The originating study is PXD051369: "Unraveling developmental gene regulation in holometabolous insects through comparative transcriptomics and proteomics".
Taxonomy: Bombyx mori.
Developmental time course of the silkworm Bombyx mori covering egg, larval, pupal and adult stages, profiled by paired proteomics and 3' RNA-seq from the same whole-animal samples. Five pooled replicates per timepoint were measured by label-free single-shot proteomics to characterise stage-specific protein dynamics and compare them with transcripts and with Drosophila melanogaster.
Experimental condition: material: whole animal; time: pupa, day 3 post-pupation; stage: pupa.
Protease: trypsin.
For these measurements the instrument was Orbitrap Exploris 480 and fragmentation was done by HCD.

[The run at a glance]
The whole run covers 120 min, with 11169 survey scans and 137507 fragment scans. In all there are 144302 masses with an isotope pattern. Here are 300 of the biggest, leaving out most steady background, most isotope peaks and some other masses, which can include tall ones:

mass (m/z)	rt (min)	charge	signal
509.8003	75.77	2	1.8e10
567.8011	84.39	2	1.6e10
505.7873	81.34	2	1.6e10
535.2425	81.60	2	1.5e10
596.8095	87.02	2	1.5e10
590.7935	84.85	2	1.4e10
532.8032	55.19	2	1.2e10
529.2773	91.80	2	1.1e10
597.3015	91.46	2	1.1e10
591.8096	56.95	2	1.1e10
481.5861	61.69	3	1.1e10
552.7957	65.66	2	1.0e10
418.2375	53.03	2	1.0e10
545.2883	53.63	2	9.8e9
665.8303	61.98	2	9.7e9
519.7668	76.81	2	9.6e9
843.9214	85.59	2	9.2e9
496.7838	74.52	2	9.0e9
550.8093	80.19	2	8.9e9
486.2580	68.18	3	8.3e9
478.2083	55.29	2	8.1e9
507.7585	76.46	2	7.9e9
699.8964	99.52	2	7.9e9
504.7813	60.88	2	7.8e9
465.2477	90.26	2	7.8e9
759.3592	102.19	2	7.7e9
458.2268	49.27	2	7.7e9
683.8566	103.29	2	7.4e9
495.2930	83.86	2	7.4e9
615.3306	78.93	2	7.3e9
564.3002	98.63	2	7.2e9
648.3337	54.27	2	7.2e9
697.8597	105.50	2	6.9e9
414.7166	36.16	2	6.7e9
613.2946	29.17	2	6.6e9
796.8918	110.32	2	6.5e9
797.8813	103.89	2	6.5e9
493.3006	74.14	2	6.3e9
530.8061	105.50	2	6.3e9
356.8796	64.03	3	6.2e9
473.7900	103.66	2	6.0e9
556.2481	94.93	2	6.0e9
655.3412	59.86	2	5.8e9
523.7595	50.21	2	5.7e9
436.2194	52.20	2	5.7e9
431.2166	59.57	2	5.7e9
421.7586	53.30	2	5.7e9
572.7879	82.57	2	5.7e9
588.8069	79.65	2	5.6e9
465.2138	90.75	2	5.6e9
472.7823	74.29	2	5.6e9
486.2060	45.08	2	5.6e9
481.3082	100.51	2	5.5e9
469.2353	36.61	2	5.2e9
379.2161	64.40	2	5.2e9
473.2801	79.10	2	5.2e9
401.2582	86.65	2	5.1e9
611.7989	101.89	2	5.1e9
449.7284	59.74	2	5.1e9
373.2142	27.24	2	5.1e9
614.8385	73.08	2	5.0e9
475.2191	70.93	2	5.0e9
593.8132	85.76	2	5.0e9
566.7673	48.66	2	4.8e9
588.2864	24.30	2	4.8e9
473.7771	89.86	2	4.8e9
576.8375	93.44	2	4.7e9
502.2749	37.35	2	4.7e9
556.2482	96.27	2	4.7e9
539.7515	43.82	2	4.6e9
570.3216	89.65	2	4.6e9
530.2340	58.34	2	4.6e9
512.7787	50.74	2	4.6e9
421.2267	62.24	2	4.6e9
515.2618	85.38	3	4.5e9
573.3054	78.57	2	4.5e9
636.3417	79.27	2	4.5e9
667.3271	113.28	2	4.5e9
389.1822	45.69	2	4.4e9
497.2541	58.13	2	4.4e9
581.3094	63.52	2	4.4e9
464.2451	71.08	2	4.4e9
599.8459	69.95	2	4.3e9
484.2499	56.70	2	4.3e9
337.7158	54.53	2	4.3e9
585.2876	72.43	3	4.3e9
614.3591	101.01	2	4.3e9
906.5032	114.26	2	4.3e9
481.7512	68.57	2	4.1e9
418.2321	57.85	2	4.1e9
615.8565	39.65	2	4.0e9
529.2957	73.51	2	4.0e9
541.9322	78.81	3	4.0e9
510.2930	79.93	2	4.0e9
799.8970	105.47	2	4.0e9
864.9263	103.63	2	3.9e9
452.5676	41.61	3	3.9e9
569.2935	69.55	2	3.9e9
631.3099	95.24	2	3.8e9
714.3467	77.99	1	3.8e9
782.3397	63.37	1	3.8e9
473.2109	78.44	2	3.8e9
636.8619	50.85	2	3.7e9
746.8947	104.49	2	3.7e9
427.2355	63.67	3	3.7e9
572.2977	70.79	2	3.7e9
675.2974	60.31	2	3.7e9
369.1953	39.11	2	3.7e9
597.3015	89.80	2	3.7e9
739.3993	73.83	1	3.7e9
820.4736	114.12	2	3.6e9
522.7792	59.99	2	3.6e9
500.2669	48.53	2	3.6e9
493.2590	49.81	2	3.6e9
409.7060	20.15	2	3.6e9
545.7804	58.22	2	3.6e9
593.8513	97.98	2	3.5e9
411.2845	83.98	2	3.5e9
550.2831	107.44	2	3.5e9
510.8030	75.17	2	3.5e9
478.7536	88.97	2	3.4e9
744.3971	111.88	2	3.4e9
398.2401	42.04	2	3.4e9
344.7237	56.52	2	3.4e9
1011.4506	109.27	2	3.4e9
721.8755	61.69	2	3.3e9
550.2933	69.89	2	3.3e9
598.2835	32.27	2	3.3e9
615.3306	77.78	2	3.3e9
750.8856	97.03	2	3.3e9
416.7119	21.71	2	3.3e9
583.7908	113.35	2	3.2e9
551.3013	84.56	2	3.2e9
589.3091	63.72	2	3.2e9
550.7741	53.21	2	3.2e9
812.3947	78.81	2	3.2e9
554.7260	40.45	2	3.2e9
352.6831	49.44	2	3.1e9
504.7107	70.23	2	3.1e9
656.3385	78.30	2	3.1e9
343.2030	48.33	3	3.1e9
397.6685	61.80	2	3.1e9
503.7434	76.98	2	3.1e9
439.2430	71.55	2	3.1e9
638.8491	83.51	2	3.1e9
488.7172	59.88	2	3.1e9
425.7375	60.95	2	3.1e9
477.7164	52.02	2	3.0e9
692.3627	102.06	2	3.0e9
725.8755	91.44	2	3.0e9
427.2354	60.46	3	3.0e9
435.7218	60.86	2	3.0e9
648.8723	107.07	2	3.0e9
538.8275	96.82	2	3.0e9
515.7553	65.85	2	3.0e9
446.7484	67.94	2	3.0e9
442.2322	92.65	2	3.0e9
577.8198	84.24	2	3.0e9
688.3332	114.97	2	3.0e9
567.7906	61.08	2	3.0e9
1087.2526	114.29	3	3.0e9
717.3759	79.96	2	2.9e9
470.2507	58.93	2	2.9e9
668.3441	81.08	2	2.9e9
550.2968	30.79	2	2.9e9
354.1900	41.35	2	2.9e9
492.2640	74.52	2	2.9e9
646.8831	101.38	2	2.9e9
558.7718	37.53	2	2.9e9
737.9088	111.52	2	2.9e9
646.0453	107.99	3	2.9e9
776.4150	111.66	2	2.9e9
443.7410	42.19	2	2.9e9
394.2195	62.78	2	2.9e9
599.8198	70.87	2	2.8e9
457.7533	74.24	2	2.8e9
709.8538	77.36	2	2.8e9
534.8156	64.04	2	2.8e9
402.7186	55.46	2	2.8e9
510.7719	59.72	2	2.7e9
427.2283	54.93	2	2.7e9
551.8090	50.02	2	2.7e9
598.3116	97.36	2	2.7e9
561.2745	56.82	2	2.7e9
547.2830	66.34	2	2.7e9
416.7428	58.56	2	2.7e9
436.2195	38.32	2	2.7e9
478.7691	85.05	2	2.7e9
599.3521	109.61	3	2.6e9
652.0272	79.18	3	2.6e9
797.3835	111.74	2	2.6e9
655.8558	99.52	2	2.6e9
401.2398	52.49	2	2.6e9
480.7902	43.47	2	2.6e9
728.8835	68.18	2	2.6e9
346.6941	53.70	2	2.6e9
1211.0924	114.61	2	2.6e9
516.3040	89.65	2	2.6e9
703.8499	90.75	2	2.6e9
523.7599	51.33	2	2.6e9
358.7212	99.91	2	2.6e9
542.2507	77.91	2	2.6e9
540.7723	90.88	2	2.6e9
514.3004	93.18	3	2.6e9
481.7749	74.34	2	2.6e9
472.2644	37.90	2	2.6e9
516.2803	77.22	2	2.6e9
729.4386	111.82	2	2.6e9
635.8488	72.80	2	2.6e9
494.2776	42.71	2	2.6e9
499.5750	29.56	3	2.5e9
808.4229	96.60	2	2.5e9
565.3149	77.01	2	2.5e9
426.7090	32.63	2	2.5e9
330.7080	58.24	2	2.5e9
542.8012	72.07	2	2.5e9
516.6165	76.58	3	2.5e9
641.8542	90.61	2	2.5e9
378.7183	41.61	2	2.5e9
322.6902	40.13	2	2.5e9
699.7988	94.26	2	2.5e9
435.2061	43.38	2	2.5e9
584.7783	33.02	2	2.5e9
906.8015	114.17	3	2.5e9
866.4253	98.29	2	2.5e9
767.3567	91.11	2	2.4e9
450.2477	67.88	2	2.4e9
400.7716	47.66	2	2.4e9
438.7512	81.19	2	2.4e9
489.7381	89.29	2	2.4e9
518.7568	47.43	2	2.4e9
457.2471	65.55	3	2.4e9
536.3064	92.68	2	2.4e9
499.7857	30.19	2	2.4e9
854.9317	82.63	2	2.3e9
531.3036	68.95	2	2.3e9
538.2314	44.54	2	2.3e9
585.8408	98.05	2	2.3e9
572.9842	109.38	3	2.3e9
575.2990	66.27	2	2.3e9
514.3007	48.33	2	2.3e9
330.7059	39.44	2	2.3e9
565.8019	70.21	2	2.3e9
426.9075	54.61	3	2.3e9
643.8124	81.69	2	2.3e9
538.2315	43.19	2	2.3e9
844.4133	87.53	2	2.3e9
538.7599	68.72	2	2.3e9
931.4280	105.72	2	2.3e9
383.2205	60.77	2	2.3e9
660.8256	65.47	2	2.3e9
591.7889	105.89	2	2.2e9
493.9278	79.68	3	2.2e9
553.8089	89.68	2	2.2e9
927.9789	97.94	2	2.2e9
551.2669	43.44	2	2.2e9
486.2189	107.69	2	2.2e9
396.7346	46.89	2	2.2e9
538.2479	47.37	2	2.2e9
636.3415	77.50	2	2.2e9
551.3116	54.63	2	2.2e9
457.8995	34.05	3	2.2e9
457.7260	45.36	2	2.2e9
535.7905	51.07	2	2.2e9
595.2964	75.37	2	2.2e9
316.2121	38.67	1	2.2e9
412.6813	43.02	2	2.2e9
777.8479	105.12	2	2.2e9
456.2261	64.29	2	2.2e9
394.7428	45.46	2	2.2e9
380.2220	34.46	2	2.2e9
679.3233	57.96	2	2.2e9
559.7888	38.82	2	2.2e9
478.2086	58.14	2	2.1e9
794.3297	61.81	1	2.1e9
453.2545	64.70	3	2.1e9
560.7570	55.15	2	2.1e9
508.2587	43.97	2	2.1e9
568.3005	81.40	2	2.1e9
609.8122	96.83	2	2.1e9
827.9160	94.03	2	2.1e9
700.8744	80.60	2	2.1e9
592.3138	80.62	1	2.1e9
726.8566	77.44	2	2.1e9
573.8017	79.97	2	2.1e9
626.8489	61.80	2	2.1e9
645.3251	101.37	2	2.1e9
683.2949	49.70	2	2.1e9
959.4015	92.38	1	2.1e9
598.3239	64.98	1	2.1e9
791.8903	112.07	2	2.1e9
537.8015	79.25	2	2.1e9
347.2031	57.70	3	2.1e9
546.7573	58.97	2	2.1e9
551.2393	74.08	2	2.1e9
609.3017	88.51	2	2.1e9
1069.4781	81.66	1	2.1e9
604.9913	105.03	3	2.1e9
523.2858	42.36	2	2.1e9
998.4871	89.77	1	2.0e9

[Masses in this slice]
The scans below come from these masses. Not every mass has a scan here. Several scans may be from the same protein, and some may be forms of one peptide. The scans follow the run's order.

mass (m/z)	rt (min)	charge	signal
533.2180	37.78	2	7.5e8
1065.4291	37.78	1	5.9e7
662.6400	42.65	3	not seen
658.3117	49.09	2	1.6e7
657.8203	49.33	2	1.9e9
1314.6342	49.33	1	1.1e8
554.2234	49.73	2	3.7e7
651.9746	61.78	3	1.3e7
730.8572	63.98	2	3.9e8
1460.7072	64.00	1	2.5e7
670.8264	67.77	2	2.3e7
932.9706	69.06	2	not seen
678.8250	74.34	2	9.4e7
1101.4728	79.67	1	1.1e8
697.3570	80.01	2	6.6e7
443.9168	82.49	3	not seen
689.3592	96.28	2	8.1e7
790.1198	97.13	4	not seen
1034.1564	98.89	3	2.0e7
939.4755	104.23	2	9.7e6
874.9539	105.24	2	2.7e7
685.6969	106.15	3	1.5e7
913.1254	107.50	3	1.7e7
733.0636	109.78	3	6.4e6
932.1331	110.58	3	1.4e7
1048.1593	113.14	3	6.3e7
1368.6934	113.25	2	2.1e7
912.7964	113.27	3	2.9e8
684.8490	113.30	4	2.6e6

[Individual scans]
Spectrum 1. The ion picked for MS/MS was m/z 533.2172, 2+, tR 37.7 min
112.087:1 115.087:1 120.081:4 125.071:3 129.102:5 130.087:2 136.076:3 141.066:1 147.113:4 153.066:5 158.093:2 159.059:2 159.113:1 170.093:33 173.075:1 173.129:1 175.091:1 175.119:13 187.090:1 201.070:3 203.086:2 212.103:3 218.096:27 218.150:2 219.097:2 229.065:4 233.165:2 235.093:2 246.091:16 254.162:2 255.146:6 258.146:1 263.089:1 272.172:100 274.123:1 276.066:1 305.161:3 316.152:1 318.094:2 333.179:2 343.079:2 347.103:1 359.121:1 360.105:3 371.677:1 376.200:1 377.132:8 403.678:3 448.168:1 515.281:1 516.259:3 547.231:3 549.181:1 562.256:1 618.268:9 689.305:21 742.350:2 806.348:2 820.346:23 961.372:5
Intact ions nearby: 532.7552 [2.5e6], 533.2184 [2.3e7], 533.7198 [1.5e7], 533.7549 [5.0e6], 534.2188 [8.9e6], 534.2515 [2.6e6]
Possible identities: {"NMMAAC(+57.02)DPR": "99%"}
Peak annotations:
mz,ion
175.119,y(1)
272.172,y(2)
547.231,y(4)
618.268,y(5)
689.305,y(6)
820.346,y(7)
246.091,b(2)
377.132,b(3)
448.168,b(4)
158.093,y(1)-NH3
254.162,y(2)-H2O
255.146,y(2)-NH3
229.065,b(2)-NH3
359.121,b(3)-H2O
360.105,b(3)-NH3
218.096,a(2)
175.091,int. MA-CO
203.086,int. MA
235.093,int. MM-CO
263.089,int. MM
274.123,int. MAA
276.066,int. C(+57.02)D
347.103,int. AC(+57.02)D
112.087,imm(R-NH3)

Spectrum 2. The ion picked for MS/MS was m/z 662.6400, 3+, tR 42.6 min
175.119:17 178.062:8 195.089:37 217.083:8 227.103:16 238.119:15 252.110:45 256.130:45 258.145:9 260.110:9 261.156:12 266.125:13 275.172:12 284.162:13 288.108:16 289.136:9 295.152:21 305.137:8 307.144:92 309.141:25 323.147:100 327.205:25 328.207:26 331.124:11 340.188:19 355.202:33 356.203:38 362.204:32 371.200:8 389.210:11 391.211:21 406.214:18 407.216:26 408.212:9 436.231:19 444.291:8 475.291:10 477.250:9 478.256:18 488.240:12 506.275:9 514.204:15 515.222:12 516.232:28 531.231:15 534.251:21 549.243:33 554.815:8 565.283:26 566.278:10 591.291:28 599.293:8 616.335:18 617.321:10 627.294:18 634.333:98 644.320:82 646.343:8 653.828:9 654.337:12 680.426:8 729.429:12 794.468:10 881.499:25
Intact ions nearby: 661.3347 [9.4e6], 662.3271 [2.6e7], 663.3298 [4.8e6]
Possible identities: no reliable match

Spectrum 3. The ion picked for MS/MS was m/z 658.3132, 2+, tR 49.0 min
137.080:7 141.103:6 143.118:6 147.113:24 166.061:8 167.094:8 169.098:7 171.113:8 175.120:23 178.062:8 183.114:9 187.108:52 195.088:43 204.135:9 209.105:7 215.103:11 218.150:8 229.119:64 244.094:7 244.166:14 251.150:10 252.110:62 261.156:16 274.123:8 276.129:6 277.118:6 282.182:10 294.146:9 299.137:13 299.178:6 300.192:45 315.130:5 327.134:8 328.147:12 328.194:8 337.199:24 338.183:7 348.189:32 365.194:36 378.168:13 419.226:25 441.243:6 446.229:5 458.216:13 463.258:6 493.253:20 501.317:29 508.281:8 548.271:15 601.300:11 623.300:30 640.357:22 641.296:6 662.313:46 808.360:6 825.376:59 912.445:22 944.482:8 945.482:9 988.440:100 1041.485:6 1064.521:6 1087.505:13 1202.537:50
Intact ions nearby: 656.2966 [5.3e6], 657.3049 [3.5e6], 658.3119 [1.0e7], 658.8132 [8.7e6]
Possible identities: {"IN(+0.98)VYYNEASGGK": "99%"}
Peak annotations:
mz,ion
147.113,y(1)
204.135,y(2)
261.156,y(3)
348.189,y(4)
419.226,y(5)
548.271,y(6)
662.313,y(7)
825.376,y(8)
988.440,y(9)
1087.505,y(10)
1202.537,y(11)
229.119,b(2)
187.108,y(2)-NH3
300.192,a(3)
215.103,int. N(+0.98)V
244.094,int. NE
315.130,int. NEA
327.134,int. YY
378.168,int. N(+0.98)VY

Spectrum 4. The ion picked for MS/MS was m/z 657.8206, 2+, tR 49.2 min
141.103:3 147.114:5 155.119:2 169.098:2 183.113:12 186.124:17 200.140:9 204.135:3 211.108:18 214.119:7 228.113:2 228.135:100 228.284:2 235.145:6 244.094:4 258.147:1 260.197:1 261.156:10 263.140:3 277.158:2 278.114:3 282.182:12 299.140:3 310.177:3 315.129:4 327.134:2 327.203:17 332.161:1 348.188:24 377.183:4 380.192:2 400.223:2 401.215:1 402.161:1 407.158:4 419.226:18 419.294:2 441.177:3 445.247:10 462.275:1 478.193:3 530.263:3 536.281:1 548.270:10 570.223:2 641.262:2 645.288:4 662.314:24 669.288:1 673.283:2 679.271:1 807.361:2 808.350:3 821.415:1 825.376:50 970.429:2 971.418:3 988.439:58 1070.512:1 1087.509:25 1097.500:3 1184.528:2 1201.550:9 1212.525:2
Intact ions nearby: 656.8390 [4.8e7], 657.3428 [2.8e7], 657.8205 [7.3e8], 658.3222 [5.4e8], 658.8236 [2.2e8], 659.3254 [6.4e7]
Against scan 3, the neutral mass is about 0.99 Da lighter. The peaks in common include that scan's y(3), y(4), y(5), y(6), y(7), y(8), y(9) and y(10). Moved by the same mass: scan 3's b(2) to 228.135, y(11) to 1201.550.
Possible identities: {"INVYYNEASGGK": "99%"}
Peak annotations:
mz,ion
147.114,y(1)
204.135,y(2)
261.156,y(3)
348.188,y(4)
419.226,y(5)
548.270,y(6)
662.314,y(7)
825.376,y(8)
988.439,y(9)
1087.509,y(10)
1201.550,y(11)
228.135,b(2)
327.203,b(3)
186.124,y(2)-H2O
401.215,y(5)-H2O
530.263,y(6)-H2O
645.288,y(7)-NH3
807.361,y(8)-H2O
808.350,y(8)-NH3
970.429,y(9)-H2O
971.418,y(9)-NH3
1184.528,y(11)-NH3
211.108,b(2)-NH3
310.177,b(3)-NH3
200.140,a(2)
214.119,int. NV
235.145,int. VY-CO
244.094,int. NE
263.140,int. VY
278.114,int. YN
299.140,int. YY-CO
315.129,int. NEA
327.134,int. YY
377.183,int. NVY
402.161,int. NEAS
407.158,int. YNE
441.177,int. YYN
478.193,int. YNEA
570.223,int. YYNE

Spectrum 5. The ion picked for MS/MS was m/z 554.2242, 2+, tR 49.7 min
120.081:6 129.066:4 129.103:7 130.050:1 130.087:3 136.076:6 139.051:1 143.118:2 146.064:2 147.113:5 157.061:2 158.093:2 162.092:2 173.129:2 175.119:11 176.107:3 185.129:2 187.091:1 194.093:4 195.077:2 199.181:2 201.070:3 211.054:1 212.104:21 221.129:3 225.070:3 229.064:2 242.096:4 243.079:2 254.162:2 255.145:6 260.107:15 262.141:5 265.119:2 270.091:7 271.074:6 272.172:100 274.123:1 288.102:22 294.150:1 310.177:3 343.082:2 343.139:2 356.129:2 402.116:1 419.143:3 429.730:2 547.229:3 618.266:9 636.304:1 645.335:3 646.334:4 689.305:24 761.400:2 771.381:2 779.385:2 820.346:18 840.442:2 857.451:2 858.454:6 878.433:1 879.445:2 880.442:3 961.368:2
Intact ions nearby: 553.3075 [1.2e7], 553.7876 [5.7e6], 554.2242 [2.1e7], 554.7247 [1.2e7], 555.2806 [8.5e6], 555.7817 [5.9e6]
Against scan 1, the neutral mass is about 42.01 Da heavier. Shared peaks include scan 1's y(1), y(2), y(4), y(5), y(6) and y(7). Moved by the same mass: scan 1's b(2) to 288.102, b(3) to 419.143.
Possible identities: {"(+42.01)-NMMAAC(+57.02)DPR": "75%"}
Peak annotations:
mz,ion
175.119,y(1)
272.172,y(2)
547.229,y(4)
618.266,y(5)
689.305,y(6)
820.346,y(7)
157.061,b(1)
288.102,b(2)
419.143,b(3)
158.093,y(1)-NH3
254.162,y(2)-H2O
255.145,y(2)-NH3
270.091,b(2)-H2O
271.074,b(2)-NH3
402.116,b(3)-NH3
129.066,a(1)
260.107,a(2)
274.123,int. MAA

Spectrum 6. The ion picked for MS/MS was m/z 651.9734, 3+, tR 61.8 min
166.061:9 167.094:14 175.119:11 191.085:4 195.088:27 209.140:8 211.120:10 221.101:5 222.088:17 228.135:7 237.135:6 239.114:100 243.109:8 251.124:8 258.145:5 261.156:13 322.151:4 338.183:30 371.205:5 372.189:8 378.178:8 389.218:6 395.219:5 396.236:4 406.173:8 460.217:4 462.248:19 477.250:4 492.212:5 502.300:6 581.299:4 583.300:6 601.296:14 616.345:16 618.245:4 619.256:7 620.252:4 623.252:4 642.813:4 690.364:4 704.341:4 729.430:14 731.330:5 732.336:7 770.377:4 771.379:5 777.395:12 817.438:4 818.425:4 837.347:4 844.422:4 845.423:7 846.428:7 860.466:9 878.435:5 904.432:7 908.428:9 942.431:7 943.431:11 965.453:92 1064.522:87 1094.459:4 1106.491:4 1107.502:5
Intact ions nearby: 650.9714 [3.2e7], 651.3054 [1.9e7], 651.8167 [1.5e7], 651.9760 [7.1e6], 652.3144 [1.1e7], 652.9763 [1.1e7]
Possible identities: {"MSM(+15.99)KEVDEQMLNIQNK": "65%", "M(+15.99)SMKEVDEQMLNIQNK": "25%"}
Peak annotations for the first candidate:
mz,ion
261.156,y(2)
389.218,y(3)
502.300,y(4)
616.345,y(5)
729.430,y(6)
860.466,y(7)
623.252,b(5)
837.347,b(7)
1094.459,b(9)
371.205,y(3)-H2O
372.189,y(3)-NH3
191.085,a(2)
Likely also present: THVGMSIDTWR (2+, m/z 651.82): y(1) 175.119, b(2) 239.114, b(3) 338.183, y(3) 462.248, y(5) 690.364, y(6) 777.395, y(7) 908.428, y(8) 965.453, y(9) 1064.522

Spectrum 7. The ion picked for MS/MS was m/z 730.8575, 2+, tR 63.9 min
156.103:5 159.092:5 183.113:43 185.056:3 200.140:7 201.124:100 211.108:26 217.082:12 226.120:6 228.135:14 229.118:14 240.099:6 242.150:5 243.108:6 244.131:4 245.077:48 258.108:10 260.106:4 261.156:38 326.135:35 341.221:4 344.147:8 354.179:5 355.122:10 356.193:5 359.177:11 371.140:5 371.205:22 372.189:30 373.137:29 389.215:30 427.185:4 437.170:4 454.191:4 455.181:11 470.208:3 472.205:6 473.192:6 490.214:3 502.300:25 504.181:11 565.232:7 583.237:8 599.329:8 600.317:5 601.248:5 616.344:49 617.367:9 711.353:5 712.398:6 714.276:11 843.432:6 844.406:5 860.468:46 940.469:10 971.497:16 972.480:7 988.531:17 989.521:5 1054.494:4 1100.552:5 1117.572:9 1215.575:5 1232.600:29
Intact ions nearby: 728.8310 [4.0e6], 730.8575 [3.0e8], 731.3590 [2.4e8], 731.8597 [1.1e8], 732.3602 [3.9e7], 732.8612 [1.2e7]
Possible identities: {"EVDEQMLNIQNK": "99%"}
Peak annotations:
mz,ion
261.156,y(2)
389.215,y(3)
502.300,y(4)
616.344,y(5)
860.468,y(7)
988.531,y(8)
1117.572,y(9)
1232.600,y(10)
229.118,b(2)
344.147,b(3)
473.192,b(4)
601.248,b(5)
244.131,y(2)-NH3
371.205,y(3)-H2O
372.189,y(3)-NH3
712.398,y(6)-NH3
971.497,y(8)-NH3
1100.552,y(9)-NH3
1215.575,y(10)-NH3
211.108,b(2)-H2O
326.135,b(3)-H2O
455.181,b(4)-H2O
583.237,b(5)-H2O
714.276,b(6)-H2O
1054.494,b(9)-H2O
201.124,a(2)
200.140,int. LN-CO
217.082,int. DE-CO
228.135,int. LN
240.099,int. EQ-H2O
242.150,int. IQ
243.108,int. QN
245.077,int. DE
258.108,int. EQ
260.106,int. QM
341.221,int. LNI
356.193,int. NIQ
359.177,int. MLN
373.137,int. DEQ
472.205,int. VDEQ
504.181,int. DEQM

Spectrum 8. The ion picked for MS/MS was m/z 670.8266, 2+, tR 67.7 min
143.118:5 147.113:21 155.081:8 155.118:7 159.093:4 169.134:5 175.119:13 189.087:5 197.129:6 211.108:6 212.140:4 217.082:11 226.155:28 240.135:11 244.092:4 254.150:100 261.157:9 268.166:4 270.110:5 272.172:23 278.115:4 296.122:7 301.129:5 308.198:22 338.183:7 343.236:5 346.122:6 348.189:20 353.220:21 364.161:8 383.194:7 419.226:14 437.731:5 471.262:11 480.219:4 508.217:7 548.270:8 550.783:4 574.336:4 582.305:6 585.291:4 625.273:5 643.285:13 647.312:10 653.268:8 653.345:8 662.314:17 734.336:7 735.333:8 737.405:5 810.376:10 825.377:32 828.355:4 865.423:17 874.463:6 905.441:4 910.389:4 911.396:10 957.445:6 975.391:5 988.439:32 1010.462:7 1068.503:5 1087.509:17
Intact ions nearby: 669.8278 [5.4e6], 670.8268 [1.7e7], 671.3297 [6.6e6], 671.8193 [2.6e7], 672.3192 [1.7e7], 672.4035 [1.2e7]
Against scan 4, the neutral mass is about 26.01 Da heavier. The peaks in common include that scan's y(3), y(4), y(5), y(6), y(7), y(8), y(9) and y(10). Shifted by that mass: that scan's b(2) to 254.150, b(3) to 353.220.
Possible identities: {"(+26.02)-INVYYNEASGGK": "85%"}
Peak annotations:
mz,ion
147.113,y(1)
261.157,y(3)
348.189,y(4)
419.226,y(5)
548.270,y(6)
662.314,y(7)
825.377,y(8)
988.439,y(9)
1087.509,y(10)
254.150,b(2)
353.220,b(3)
226.155,a(2)
244.092,int. NE
278.115,int. YN

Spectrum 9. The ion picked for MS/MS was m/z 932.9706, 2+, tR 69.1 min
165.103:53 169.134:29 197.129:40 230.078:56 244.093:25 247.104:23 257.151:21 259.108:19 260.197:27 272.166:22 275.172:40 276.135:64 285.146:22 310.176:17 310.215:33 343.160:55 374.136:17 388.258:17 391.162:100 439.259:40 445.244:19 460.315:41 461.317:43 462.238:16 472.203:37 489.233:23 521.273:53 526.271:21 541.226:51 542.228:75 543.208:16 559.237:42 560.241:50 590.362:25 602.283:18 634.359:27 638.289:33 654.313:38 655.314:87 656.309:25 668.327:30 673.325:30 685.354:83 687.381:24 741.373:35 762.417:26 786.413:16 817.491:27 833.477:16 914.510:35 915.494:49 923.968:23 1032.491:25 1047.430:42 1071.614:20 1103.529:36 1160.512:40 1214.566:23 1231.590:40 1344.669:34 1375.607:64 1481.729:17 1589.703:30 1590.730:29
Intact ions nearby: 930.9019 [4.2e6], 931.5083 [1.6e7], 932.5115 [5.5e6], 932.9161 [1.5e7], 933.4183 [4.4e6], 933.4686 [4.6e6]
Possible identities: {"(+42.01)-EIVHLQAGQC(+57.02)GNQIGAK": "30%", "(+42.01)-EIVHIQAGQC(+57.02)GNQIGAK": "30%"}
Peak annotations for the first candidate:
mz,ion
275.172,y(3)
388.258,y(4)
687.381,y(7)
1032.491,y(10)
1103.529,y(11)
1231.590,y(12)
1344.669,y(13)
1481.729,y(14)
741.373,y(14)^2
285.146,b(2)
521.273,b(4)
634.359,b(5)
762.417,b(6)
1214.566,y(12)-NH3
257.151,a(2)
923.968,parent-H2O^2

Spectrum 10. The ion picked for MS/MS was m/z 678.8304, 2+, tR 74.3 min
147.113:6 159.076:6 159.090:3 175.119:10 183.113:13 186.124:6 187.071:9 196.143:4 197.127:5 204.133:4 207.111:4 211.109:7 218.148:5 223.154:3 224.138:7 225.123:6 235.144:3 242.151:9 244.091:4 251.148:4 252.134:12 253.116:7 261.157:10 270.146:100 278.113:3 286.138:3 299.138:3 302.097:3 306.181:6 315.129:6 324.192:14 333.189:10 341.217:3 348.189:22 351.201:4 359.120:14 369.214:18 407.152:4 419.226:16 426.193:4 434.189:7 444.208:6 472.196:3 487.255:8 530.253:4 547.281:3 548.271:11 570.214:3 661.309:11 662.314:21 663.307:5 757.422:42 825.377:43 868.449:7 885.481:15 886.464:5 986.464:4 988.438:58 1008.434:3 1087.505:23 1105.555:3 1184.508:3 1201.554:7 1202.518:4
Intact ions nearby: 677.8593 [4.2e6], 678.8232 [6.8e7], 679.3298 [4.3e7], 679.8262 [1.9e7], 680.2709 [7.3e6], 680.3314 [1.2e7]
Against scan 4, the neutral mass is about 42.02 Da heavier. Recurring here: that scan's y(4), y(5), y(6), y(7), y(8), y(9), y(10) and y(11). Moved by the same mass: that scan's b(3) to 369.214.
Possible identities: {"(+42.01)-INVYYNEASGGK": "75%"}
Peak annotations:
mz,ion
147.113,y(1)
204.133,y(2)
261.157,y(3)
348.189,y(4)
419.226,y(5)
548.271,y(6)
662.314,y(7)
825.377,y(8)
988.438,y(9)
1087.505,y(10)
1201.554,y(11)
270.146,b(2)
369.214,b(3)
186.124,y(2)-H2O
530.253,y(6)-H2O
252.134,b(2)-H2O
253.116,b(2)-NH3
351.201,b(3)-H2O
242.151,a(2)
341.217,a(3)
159.076,int. AS
244.091,int. NE
278.113,int. YN
315.129,int. NEA

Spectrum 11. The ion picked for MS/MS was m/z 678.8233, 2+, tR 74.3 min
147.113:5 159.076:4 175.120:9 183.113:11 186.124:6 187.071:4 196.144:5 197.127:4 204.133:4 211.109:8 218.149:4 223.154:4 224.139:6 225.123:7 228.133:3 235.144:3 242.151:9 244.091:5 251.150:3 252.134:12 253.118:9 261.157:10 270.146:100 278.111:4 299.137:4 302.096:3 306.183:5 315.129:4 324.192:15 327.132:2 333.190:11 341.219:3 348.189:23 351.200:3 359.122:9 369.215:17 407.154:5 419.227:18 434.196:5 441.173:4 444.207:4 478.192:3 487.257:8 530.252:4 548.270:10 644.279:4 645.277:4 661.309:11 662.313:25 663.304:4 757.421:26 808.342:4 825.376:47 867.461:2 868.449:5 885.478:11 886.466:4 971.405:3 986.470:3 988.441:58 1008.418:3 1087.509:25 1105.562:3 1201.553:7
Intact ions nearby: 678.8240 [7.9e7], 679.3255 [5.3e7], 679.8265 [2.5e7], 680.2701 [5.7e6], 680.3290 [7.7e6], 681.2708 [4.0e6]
Relative to scan 4, the neutral mass is about 42.01 Da heavier. Shared peaks include scan 4's y(4), y(5), y(6), y(7), y(8), y(9), y(10) and y(11). Shifted by that mass: scan 4's b(2) to 270.146, b(3) to 369.215.
Possible identities: {"(+42.01)-INVYYNEASGGK": "80%"}
Peak annotations:
mz,ion
147.113,y(1)
204.133,y(2)
261.157,y(3)
348.189,y(4)
419.227,y(5)
548.270,y(6)
662.313,y(7)
825.376,y(8)
988.441,y(9)
1087.509,y(10)
1201.553,y(11)
270.146,b(2)
369.215,b(3)
186.124,y(2)-H2O
971.405,y(9)-NH3
252.134,b(2)-H2O
253.118,b(2)-NH3
351.200,b(3)-H2O
242.151,a(2)
341.219,a(3)
159.076,int. AS
315.129,int. NEA
478.192,int. YNEA

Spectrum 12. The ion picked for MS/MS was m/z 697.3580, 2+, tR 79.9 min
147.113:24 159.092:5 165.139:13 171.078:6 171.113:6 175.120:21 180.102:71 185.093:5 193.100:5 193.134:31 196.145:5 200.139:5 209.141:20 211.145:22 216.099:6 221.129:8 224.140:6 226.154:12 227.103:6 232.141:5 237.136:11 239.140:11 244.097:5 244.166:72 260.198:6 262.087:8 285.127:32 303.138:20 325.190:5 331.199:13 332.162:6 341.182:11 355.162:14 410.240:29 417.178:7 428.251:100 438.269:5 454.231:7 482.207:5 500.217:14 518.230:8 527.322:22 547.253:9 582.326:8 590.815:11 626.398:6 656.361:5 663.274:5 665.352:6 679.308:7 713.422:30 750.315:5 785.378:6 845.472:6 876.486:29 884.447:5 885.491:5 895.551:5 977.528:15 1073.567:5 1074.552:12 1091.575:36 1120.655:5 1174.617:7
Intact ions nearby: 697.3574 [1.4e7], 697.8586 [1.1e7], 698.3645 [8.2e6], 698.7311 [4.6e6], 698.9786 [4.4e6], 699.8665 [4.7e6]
Possible identities: {"(+42.01)-IM(+15.99)NTYSVVPSPK": "85%"}
Peak annotations:
mz,ion
147.113,y(1)
244.166,y(2)
331.199,y(3)
428.251,y(4)
527.322,y(5)
713.422,y(7)
876.486,y(8)
977.528,y(9)
1091.575,y(10)
303.138,b(2)
417.178,b(3)
518.230,b(4)
226.154,y(2)-H2O
410.240,y(4)-H2O
1073.567,y(10)-H2O
1074.552,y(10)-NH3
1174.617,y(11)-CH4SO
239.140,b(2)-CH4SO
285.127,b(2)-H2O
454.231,b(4)-CH4SO
500.217,b(4)-H2O
750.315,b(6)-H2O
185.093,int. PS
216.099,int. NT
262.087,int. M(+15.99)N

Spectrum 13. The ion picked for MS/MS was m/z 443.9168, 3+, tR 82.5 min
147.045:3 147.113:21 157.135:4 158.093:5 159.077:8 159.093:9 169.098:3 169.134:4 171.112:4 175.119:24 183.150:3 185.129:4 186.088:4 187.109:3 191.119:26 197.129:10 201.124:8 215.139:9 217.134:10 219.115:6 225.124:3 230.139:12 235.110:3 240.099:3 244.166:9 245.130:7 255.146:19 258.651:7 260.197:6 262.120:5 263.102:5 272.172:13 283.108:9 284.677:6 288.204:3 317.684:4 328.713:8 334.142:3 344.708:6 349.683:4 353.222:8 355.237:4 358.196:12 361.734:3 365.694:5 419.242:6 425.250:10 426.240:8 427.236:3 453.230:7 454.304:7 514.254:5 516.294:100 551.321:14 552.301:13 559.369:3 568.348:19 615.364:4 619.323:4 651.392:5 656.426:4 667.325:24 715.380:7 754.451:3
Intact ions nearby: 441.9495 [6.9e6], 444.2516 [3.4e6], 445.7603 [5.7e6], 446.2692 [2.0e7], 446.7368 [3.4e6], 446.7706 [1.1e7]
Possible identities: {"(+42.01)-KLAVNM(+15.99)VPFPR": "90%"}
Peak annotations:
mz,ion
175.119,y(1)
272.172,y(2)
419.242,y(3)
516.294,y(4)
258.651,y(4)^2
615.364,y(5)
171.112,b(1)
355.237,b(3)
454.304,b(4)
568.348,b(5)
284.677,b(5)^2
715.380,b(6)
358.196,b(6)^2
158.093,y(1)-NH3
255.146,y(2)-NH3
551.321,b(5)-NH3
349.683,b(6)-NH3^2
157.135,int. LA-CO
169.134,int. VP-CO
185.129,int. LA
197.129,int. VP
217.134,int. PF-CO
245.130,int. PF

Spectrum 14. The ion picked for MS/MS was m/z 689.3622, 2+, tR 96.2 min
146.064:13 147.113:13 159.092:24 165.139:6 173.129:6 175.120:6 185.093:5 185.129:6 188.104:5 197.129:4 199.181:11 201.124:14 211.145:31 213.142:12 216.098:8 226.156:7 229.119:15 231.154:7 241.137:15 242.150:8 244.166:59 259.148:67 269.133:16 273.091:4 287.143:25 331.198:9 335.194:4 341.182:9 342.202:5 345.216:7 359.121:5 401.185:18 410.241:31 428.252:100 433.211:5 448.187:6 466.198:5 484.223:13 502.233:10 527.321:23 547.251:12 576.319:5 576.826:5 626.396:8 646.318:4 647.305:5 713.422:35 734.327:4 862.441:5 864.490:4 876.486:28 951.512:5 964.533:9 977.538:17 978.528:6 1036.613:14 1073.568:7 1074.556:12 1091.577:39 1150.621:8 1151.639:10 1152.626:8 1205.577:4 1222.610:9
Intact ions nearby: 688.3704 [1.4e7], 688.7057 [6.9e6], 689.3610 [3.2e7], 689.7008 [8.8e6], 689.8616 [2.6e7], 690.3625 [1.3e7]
Relative to scan 12, this peptide measures about 15.99 Da lighter. The peaks in common include that scan's y(2), y(3), y(4), y(5), y(7), y(8), y(9) and y(10). Shifted by that mass: scan 12's b(2) to 287.143, b(3) to 401.185, b(4) to 502.233.
Possible identities: {"(+42.01)-IMNTYSVVPSPK": "80%"}
Peak annotations:
mz,ion
147.113,y(1)
244.166,y(2)
331.198,y(3)
428.252,y(4)
527.321,y(5)
713.422,y(7)
876.486,y(8)
977.538,y(9)
1091.577,y(10)
1222.610,y(11)
287.143,b(2)
401.185,b(3)
502.233,b(4)
226.156,y(2)-H2O
410.241,y(4)-H2O
1073.568,y(10)-H2O
1074.556,y(10)-NH3
269.133,b(2)-H2O
484.223,b(4)-H2O
734.327,b(6)-H2O
259.148,a(2)
185.093,int. PS
188.104,int. NT-CO
197.129,int. VP
216.098,int. NT

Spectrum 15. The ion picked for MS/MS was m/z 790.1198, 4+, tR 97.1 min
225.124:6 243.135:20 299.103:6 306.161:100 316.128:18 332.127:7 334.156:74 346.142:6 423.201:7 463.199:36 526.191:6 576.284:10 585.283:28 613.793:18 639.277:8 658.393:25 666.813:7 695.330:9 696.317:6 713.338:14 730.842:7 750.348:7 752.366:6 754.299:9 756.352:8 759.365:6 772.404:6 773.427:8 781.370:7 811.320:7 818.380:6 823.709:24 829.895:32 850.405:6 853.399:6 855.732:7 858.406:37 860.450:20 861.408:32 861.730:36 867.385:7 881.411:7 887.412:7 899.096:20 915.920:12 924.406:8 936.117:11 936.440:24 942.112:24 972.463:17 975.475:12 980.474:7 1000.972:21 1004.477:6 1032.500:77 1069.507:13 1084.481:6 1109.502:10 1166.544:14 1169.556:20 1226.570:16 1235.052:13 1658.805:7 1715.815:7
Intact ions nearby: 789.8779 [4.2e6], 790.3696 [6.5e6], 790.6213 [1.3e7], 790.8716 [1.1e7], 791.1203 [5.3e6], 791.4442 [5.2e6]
Possible identities: {"FWEIISDEH(+57.02)GIDPTGAYHGDSDLQLER": "30%", "FWEIISDEHGID(+57.02)PTGAYHGDSDLQLER": "25%", "FWEIISDEHGIDPTGAYH(+57.02)GDSDLQLER": "10%"}
Peak annotations for the first candidate:
mz,ion
658.393,y(5)
773.427,y(6)
860.450,y(7)
975.475,y(8)
1032.500,y(9)
1169.556,y(10)
585.283,y(10)^2
666.813,y(11)^2
730.842,y(13)^2
781.370,y(14)^2
1658.805,y(15)
829.895,y(15)^2
887.412,y(16)^2
972.463,y(18)^2
1069.507,y(19)^2
713.338,y(19)^3
756.352,y(20)^3
1235.052,y(22)^2
823.709,y(22)^3
861.408,y(23)^3
899.096,y(24)^3
942.112,y(25)^3
334.156,b(2)
463.199,b(3)
576.284,b(4)
750.348,b(12)^2
306.161,a(2)
225.124,int. EI-H2O
243.135,int. EI
316.128,int. WE
526.191,int. SDEH(+57.02)

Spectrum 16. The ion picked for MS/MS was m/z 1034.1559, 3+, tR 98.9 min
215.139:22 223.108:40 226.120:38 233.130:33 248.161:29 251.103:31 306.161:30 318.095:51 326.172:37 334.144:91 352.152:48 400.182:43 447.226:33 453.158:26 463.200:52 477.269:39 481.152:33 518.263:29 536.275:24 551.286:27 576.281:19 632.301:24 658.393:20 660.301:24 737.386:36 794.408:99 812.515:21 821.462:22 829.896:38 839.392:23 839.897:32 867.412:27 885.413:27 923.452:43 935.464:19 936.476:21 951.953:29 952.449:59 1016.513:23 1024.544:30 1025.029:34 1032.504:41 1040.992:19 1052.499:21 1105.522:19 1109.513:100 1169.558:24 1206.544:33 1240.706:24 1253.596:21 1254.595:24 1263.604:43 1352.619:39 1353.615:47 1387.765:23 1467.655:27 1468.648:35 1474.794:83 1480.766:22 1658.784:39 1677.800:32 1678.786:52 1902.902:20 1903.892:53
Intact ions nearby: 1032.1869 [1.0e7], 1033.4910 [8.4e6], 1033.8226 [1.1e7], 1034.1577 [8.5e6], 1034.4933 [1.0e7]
Possible identities: {"FWEIISDEHGIDPTGAYHGDSDLQLER": "90%"}
Peak annotations:
mz,ion
658.393,y(5)
1032.504,y(9)
1169.558,y(10)
1658.784,y(15)
829.896,y(15)^2
1040.992,y(19)^2
1105.522,y(20)^2
1206.544,y(22)^2
463.200,b(3)
576.281,b(4)
306.161,a(2)

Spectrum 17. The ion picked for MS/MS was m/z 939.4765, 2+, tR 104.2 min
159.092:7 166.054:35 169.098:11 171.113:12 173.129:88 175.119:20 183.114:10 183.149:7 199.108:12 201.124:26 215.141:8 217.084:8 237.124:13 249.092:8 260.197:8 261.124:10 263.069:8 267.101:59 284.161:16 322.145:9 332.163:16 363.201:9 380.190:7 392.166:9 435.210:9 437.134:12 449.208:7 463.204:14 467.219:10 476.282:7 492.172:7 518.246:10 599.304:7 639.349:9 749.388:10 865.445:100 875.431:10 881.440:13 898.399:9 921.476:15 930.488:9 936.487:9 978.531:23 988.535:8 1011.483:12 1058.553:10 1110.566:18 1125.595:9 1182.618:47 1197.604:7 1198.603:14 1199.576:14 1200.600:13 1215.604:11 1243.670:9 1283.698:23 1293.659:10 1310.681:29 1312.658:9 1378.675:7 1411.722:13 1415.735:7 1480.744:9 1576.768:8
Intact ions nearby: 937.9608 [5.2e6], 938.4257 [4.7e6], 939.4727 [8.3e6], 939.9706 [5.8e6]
Possible identities: {"LSTPTYGDLNHLVSLTM(+15.99)": "90%"}
Peak annotations:
mz,ion
166.054,y(1)
267.101,y(2)
380.190,y(3)
467.219,y(4)
930.488,y(8)
1215.604,y(11)
1378.675,y(12)
1576.768,y(14)
201.124,b(2)
1199.576,b(11)
1312.658,b(12)
1411.722,b(13)
249.092,y(2)-H2O
449.208,y(4)-H2O
1197.604,y(11)-H2O
599.304,y(11)-H2O^2
183.114,b(2)-H2O
284.161,b(3)-H2O
1480.744,b(14)-H2O
173.129,a(2)

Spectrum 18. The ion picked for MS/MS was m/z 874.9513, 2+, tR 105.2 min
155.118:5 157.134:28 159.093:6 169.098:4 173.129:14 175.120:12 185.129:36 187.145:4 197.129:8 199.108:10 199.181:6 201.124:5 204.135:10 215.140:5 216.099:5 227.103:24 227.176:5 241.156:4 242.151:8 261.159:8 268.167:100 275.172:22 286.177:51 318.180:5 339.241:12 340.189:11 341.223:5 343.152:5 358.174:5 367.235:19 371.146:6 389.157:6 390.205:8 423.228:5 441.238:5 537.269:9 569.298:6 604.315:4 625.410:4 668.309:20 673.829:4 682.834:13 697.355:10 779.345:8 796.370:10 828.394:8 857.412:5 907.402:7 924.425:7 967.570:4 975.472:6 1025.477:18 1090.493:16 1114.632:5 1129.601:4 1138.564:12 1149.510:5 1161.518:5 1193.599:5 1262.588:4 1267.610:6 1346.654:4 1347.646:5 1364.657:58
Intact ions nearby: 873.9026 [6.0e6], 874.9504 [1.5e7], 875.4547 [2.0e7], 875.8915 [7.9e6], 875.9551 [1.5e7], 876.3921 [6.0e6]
Possible identities: unidentified

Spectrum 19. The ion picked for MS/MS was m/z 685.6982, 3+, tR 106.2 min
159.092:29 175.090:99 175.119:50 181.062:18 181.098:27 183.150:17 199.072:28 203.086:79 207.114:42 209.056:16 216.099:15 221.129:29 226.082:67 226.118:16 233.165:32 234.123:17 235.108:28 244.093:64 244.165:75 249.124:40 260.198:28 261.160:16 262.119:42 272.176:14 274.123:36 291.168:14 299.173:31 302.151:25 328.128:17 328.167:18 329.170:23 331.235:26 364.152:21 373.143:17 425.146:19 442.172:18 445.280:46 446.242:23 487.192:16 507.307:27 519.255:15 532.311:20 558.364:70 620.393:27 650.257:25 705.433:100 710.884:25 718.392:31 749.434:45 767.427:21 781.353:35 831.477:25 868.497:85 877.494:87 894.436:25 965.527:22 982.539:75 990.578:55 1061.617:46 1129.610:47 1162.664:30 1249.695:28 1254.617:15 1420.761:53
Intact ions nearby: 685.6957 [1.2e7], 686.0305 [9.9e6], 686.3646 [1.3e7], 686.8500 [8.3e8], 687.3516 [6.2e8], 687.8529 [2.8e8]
Possible identities: {"MAATFIGNSTAIQELFK(+57.02)R": "75%"}
Peak annotations:
mz,ion
175.119,y(1)
507.307,y(3)
620.393,y(4)
749.434,y(5)
877.494,y(6)
990.578,y(7)
1061.617,y(8)
1162.664,y(9)
1249.695,y(10)
1420.761,y(12)
710.884,y(12)^2
767.427,y(13)^2
203.086,b(2)
274.123,b(3)
175.090,a(2)

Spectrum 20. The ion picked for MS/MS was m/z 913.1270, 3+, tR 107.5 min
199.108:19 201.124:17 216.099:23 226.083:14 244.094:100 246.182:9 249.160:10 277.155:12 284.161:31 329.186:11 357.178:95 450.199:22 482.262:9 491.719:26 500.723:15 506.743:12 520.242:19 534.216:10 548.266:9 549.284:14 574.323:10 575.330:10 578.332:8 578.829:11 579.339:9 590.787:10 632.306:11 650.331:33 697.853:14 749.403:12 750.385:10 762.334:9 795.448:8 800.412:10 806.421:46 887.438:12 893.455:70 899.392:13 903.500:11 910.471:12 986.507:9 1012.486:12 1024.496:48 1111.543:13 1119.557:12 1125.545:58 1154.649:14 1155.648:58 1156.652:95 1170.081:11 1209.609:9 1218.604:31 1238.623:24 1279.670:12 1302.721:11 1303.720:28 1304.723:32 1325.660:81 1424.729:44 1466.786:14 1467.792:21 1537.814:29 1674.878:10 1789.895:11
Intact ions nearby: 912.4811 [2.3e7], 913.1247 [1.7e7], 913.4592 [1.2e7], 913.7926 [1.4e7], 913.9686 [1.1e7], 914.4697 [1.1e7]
Possible identities: {"LSTPTYGDLN(+0.98)HLVSLTMSGVTTC(+57.02)LR": "95%"}
Peak annotations:
mz,ion
549.284,y(4)
650.331,y(5)
749.403,y(6)
806.421,y(7)
893.455,y(8)
1024.496,y(9)
1125.545,y(10)
1238.623,y(11)
1325.660,y(12)
1424.729,y(13)
1537.814,y(14)
1674.878,y(15)
1789.895,y(16)
1119.557,y(20)^2
1170.081,y(21)^2
1218.604,y(22)^2
201.124,b(2)
1209.609,y(22)-H2O^2
284.161,b(3)-H2O
482.262,b(5)-H2O
697.853,b(13)-H2O^2
199.108,int. TP

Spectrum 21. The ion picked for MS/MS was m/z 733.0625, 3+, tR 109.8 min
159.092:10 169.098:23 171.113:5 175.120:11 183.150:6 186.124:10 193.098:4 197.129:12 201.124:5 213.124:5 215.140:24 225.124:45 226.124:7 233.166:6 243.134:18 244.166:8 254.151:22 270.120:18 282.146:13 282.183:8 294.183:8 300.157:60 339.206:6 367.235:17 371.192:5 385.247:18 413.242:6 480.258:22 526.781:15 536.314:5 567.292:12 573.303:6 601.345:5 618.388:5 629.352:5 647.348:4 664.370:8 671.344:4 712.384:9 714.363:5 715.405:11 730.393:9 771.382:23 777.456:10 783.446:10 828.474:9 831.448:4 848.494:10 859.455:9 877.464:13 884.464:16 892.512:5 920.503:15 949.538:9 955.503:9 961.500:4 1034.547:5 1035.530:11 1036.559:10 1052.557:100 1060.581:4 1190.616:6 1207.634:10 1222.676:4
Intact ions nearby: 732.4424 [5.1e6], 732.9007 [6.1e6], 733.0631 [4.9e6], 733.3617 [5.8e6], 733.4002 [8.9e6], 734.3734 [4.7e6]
Possible identities: no peptide assigned

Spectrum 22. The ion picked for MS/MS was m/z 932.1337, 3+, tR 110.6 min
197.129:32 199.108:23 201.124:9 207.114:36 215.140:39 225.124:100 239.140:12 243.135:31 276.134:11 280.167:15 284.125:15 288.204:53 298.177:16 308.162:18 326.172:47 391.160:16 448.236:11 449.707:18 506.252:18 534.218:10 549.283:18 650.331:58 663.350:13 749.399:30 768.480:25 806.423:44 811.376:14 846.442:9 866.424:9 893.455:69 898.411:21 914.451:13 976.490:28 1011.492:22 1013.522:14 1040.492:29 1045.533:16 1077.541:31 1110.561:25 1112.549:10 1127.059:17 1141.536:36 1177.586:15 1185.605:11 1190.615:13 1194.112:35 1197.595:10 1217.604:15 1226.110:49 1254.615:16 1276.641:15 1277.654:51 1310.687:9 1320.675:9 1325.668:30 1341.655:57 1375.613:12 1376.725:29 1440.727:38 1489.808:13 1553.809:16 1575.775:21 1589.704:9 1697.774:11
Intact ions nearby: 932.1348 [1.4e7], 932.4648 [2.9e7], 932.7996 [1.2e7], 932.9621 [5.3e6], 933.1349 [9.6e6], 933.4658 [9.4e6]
Compared with scan 20, the neutral mass is about 57.02 Da heavier. Shared peaks include scan 20's y(4), y(5), y(6), y(7) and y(8).
Possible identities: {"(+42.01)-LSTPTYGDLNHLVSLTM(+15.99)SGVTTC(+57.02)LR": "85%"}
Peak annotations:
mz,ion
288.204,y(2)
448.236,y(3)
549.283,y(4)
650.331,y(5)
749.399,y(6)
806.423,y(7)
893.455,y(8)
1040.492,y(9)
1141.536,y(10)
1254.615,y(11)
1341.655,y(12)
1440.727,y(13)
1553.809,y(14)
1045.533,y(19)^2
1127.059,y(20)^2
1177.586,y(21)^2
1226.110,y(22)^2
1276.641,y(23)^2
243.135,b(2)
976.490,y(9)-CH4SO
1077.541,y(10)-CH4SO
1277.654,y(12)-CH4SO
1376.725,y(13)-CH4SO
1489.808,y(14)-CH4SO
1013.522,y(19)-CH4SO^2
1194.112,y(22)-CH4SO^2
1217.604,y(22)-NH3^2
225.124,b(2)-H2O
326.172,b(3)-H2O
215.140,a(2)
199.108,int. TP
201.124,int. SL
534.218,int. PTYGD

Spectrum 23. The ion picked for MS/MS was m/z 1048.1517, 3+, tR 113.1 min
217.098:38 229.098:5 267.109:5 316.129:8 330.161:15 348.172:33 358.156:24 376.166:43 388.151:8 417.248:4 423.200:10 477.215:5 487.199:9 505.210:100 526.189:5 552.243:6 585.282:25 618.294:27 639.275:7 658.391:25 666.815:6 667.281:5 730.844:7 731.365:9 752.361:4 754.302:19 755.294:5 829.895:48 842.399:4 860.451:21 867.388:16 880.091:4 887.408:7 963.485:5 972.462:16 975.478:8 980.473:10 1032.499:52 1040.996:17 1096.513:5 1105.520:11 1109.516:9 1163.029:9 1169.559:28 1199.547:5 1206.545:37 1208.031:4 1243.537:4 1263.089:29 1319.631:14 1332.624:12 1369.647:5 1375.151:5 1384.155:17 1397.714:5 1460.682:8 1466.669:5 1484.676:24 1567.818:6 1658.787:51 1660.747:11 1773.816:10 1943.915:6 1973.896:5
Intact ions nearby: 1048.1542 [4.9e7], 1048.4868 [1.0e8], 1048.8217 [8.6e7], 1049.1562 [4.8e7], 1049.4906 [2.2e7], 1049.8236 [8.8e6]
Possible identities: {"(+42.01)-FWEIISDEHGIDPTGAYHGDSDLQLER": "45%"}
Peak annotations:
mz,ion
417.248,y(3)
658.391,y(5)
860.451,y(7)
975.478,y(8)
1032.499,y(9)
1169.559,y(10)
585.282,y(10)^2
1332.624,y(11)
666.815,y(11)^2
1460.682,y(13)
730.844,y(13)^2
1658.787,y(15)
829.895,y(15)^2
1773.816,y(16)
887.408,y(16)^2
1943.915,y(18)
972.462,y(18)^2
1040.996,y(19)^2
1105.520,y(20)^2
1163.029,y(21)^2
1206.545,y(22)^2
1263.089,y(23)^2
1319.631,y(24)^2
880.091,y(24)^3
1384.155,y(25)^2
376.166,b(2)
505.210,b(3)
618.294,b(4)
1199.547,b(9)
1369.647,b(11)
1484.676,b(12)
1973.896,b(17)
1096.513,y(20)-H2O^2
1375.151,y(25)-H2O^2
358.156,b(2)-H2O
487.199,b(3)-H2O
1466.669,b(12)-H2O
348.172,a(2)
477.215,a(3)
267.109,int. EH
316.129,int. WE
423.200,int. HGID

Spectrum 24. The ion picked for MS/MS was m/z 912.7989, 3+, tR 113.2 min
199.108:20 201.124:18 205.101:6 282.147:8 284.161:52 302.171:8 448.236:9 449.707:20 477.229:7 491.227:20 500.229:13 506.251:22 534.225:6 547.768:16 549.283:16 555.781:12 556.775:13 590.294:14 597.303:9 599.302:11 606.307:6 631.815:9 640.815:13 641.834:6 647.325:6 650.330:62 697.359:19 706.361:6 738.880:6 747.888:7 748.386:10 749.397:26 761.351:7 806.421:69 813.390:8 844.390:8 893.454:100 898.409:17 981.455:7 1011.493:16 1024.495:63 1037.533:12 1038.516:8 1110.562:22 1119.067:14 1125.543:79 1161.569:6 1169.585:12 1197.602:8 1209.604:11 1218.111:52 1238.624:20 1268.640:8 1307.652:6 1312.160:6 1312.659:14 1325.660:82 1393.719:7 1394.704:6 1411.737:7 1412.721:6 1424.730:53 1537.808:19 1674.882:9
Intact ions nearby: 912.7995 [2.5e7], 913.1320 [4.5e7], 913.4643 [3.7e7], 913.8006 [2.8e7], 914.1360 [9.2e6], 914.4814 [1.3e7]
Relative to scan 20, the neutral mass is about 0.98 Da lighter. Recurring here: that scan's y(8), y(9), y(10), y(11), y(12), y(13), y(14) and y(15). Shifted by that mass, divided by the ion's charge: that scan's y(20)^2 to 1119.067, y(21)^2 to 1169.585, y(22)^2 to 1218.111.
Possible identities: {"LSTPTYGDLNHLVSLTMSGVTTC(+57.02)LR": "99%"}
Peak annotations:
mz,ion
448.236,y(3)
549.283,y(4)
650.330,y(5)
749.397,y(6)
806.421,y(7)
893.454,y(8)
1024.495,y(9)
1125.543,y(10)
1238.624,y(11)
1325.660,y(12)
1424.730,y(13)
1537.808,y(14)
1674.882,y(15)
1037.533,y(19)^2
1119.067,y(20)^2
1169.585,y(21)^2
1218.111,y(22)^2
1268.640,y(23)^2
1312.160,y(24)^2
201.124,b(2)
302.171,b(3)
1312.659,b(12)
1411.737,b(13)
706.361,b(13)^2
1307.652,y(12)-H2O
1209.604,y(22)-NH3^2
284.161,b(3)-H2O
1393.719,b(13)-H2O
1394.704,b(13)-NH3
697.359,b(13)-H2O^2
199.108,int. TP
534.225,int. PTYGD

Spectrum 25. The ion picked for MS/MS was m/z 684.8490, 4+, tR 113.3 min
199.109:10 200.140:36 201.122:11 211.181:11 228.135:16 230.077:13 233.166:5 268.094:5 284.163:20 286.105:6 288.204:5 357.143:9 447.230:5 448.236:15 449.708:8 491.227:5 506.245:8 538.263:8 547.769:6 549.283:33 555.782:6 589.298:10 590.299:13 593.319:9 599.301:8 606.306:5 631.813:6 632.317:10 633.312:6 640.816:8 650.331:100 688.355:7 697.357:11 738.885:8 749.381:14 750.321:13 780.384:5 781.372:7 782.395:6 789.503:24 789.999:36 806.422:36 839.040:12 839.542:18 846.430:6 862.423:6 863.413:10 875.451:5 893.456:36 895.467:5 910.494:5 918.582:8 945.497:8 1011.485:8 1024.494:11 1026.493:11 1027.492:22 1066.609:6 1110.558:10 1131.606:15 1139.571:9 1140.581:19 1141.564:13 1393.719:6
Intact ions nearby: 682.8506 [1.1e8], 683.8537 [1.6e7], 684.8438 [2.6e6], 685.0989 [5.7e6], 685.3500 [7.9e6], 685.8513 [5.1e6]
Same neutral mass as scan 24, in a different charge state and at about the same time. The peaks in common include that scan's b(2), y(3), y(4), y(5), y(7), y(8) and y(9).
Possible identities: {"LSTPTYGDLNHLVSLTMSGVTTC(+57.02)LR": "90%"}
Peak annotations:
mz,ion
288.204,y(2)
448.236,y(3)
549.283,y(4)
650.331,y(5)
806.422,y(7)
893.456,y(8)
447.230,y(8)^2
1024.494,y(9)
201.122,b(2)
632.317,y(5)-H2O
875.451,y(8)-H2O
284.163,b(3)-H2O
1393.719,b(13)-H2O
697.357,b(13)-H2O^2

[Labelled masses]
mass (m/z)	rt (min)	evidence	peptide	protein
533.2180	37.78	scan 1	NMMAAC(+57.02)DPR	bmtub1
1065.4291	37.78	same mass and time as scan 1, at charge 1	NMMAAC(+57.02)DPR	bmtub1
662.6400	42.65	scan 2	not assigned	-
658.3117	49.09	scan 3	IN(+0.98)VYYNEASGGK	bmtub1
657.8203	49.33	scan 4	INVYYNEASGGK	bmtub1
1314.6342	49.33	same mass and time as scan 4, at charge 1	INVYYNEASGGK	bmtub1
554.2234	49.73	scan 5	(+42.01)-NMMAAC(+57.02)DPR (uncertain)	bmtub1, if the peptide is right
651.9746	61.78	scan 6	MSM(+15.99)KEVDEQMLNIQNK (site uncertain)	bmtub1
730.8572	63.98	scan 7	EVDEQMLNIQNK	bmtub1
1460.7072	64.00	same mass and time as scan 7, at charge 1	EVDEQMLNIQNK	bmtub1
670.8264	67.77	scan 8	(+26.02)-INVYYNEASGGK	bmtub1
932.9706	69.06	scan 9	(+42.01)-EIVHLQAGQC(+57.02)GNQIGAK (only a guess)	bmtub1, if the peptide is right
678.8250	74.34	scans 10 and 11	(+42.01)-INVYYNEASGGK (uncertain)	bmtub1, if the peptide is right
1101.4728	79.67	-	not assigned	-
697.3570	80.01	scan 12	(+42.01)-IM(+15.99)NTYSVVPSPK	bmtub1
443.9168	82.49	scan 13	(+42.01)-KLAVNM(+15.99)VPFPR	bmtub1
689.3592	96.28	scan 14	(+42.01)-IMNTYSVVPSPK (uncertain)	bmtub1, if the peptide is right
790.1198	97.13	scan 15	FWEIISDEH(+57.02)GIDPTGAYHGDSDLQLER (only a guess)	bmtub1, if the peptide is right
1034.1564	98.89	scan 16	FWEIISDEHGIDPTGAYHGDSDLQLER	bmtub1
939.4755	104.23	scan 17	LSTPTYGDLNHLVSLTM(+15.99)	bmtub1
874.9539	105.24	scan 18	not assigned	-
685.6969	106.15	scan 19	MAATFIGNSTAIQELFK(+57.02)R (uncertain)	bmtub1, if the peptide is right
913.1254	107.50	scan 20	LSTPTYGDLN(+0.98)HLVSLTMSGVTTC(+57.02)LR	bmtub1
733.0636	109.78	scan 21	not assigned	-
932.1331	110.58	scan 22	(+42.01)-LSTPTYGDLNHLVSLTM(+15.99)SGVTTC(+57.02)LR	bmtub1
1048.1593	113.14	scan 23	(+42.01)-FWEIISDEHGIDPTGAYHGDSDLQLER (only a guess)	bmtub1, if the peptide is right
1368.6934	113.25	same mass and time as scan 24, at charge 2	LSTPTYGDLNHLVSLTMSGVTTC(+57.02)LR	bmtub1
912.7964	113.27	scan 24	LSTPTYGDLNHLVSLTMSGVTTC(+57.02)LR	bmtub1
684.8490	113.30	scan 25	LSTPTYGDLNHLVSLTMSGVTTC(+57.02)LR	bmtub1

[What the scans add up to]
- Scans 1, 3, 4, 6, 7, 8, 12, 13, 16, 17, 20, 22, 24 and 25: 9 peptides of Tubulin beta chain (bmtub1, Q8T8B3). These scans cover residues 20-58, 163-174, 217-241, 252-262, 298-306 and 321-336 of its 447 residues. Scans 5, 9, 10, 11, 14, 15, 19 and 23 may belong here too.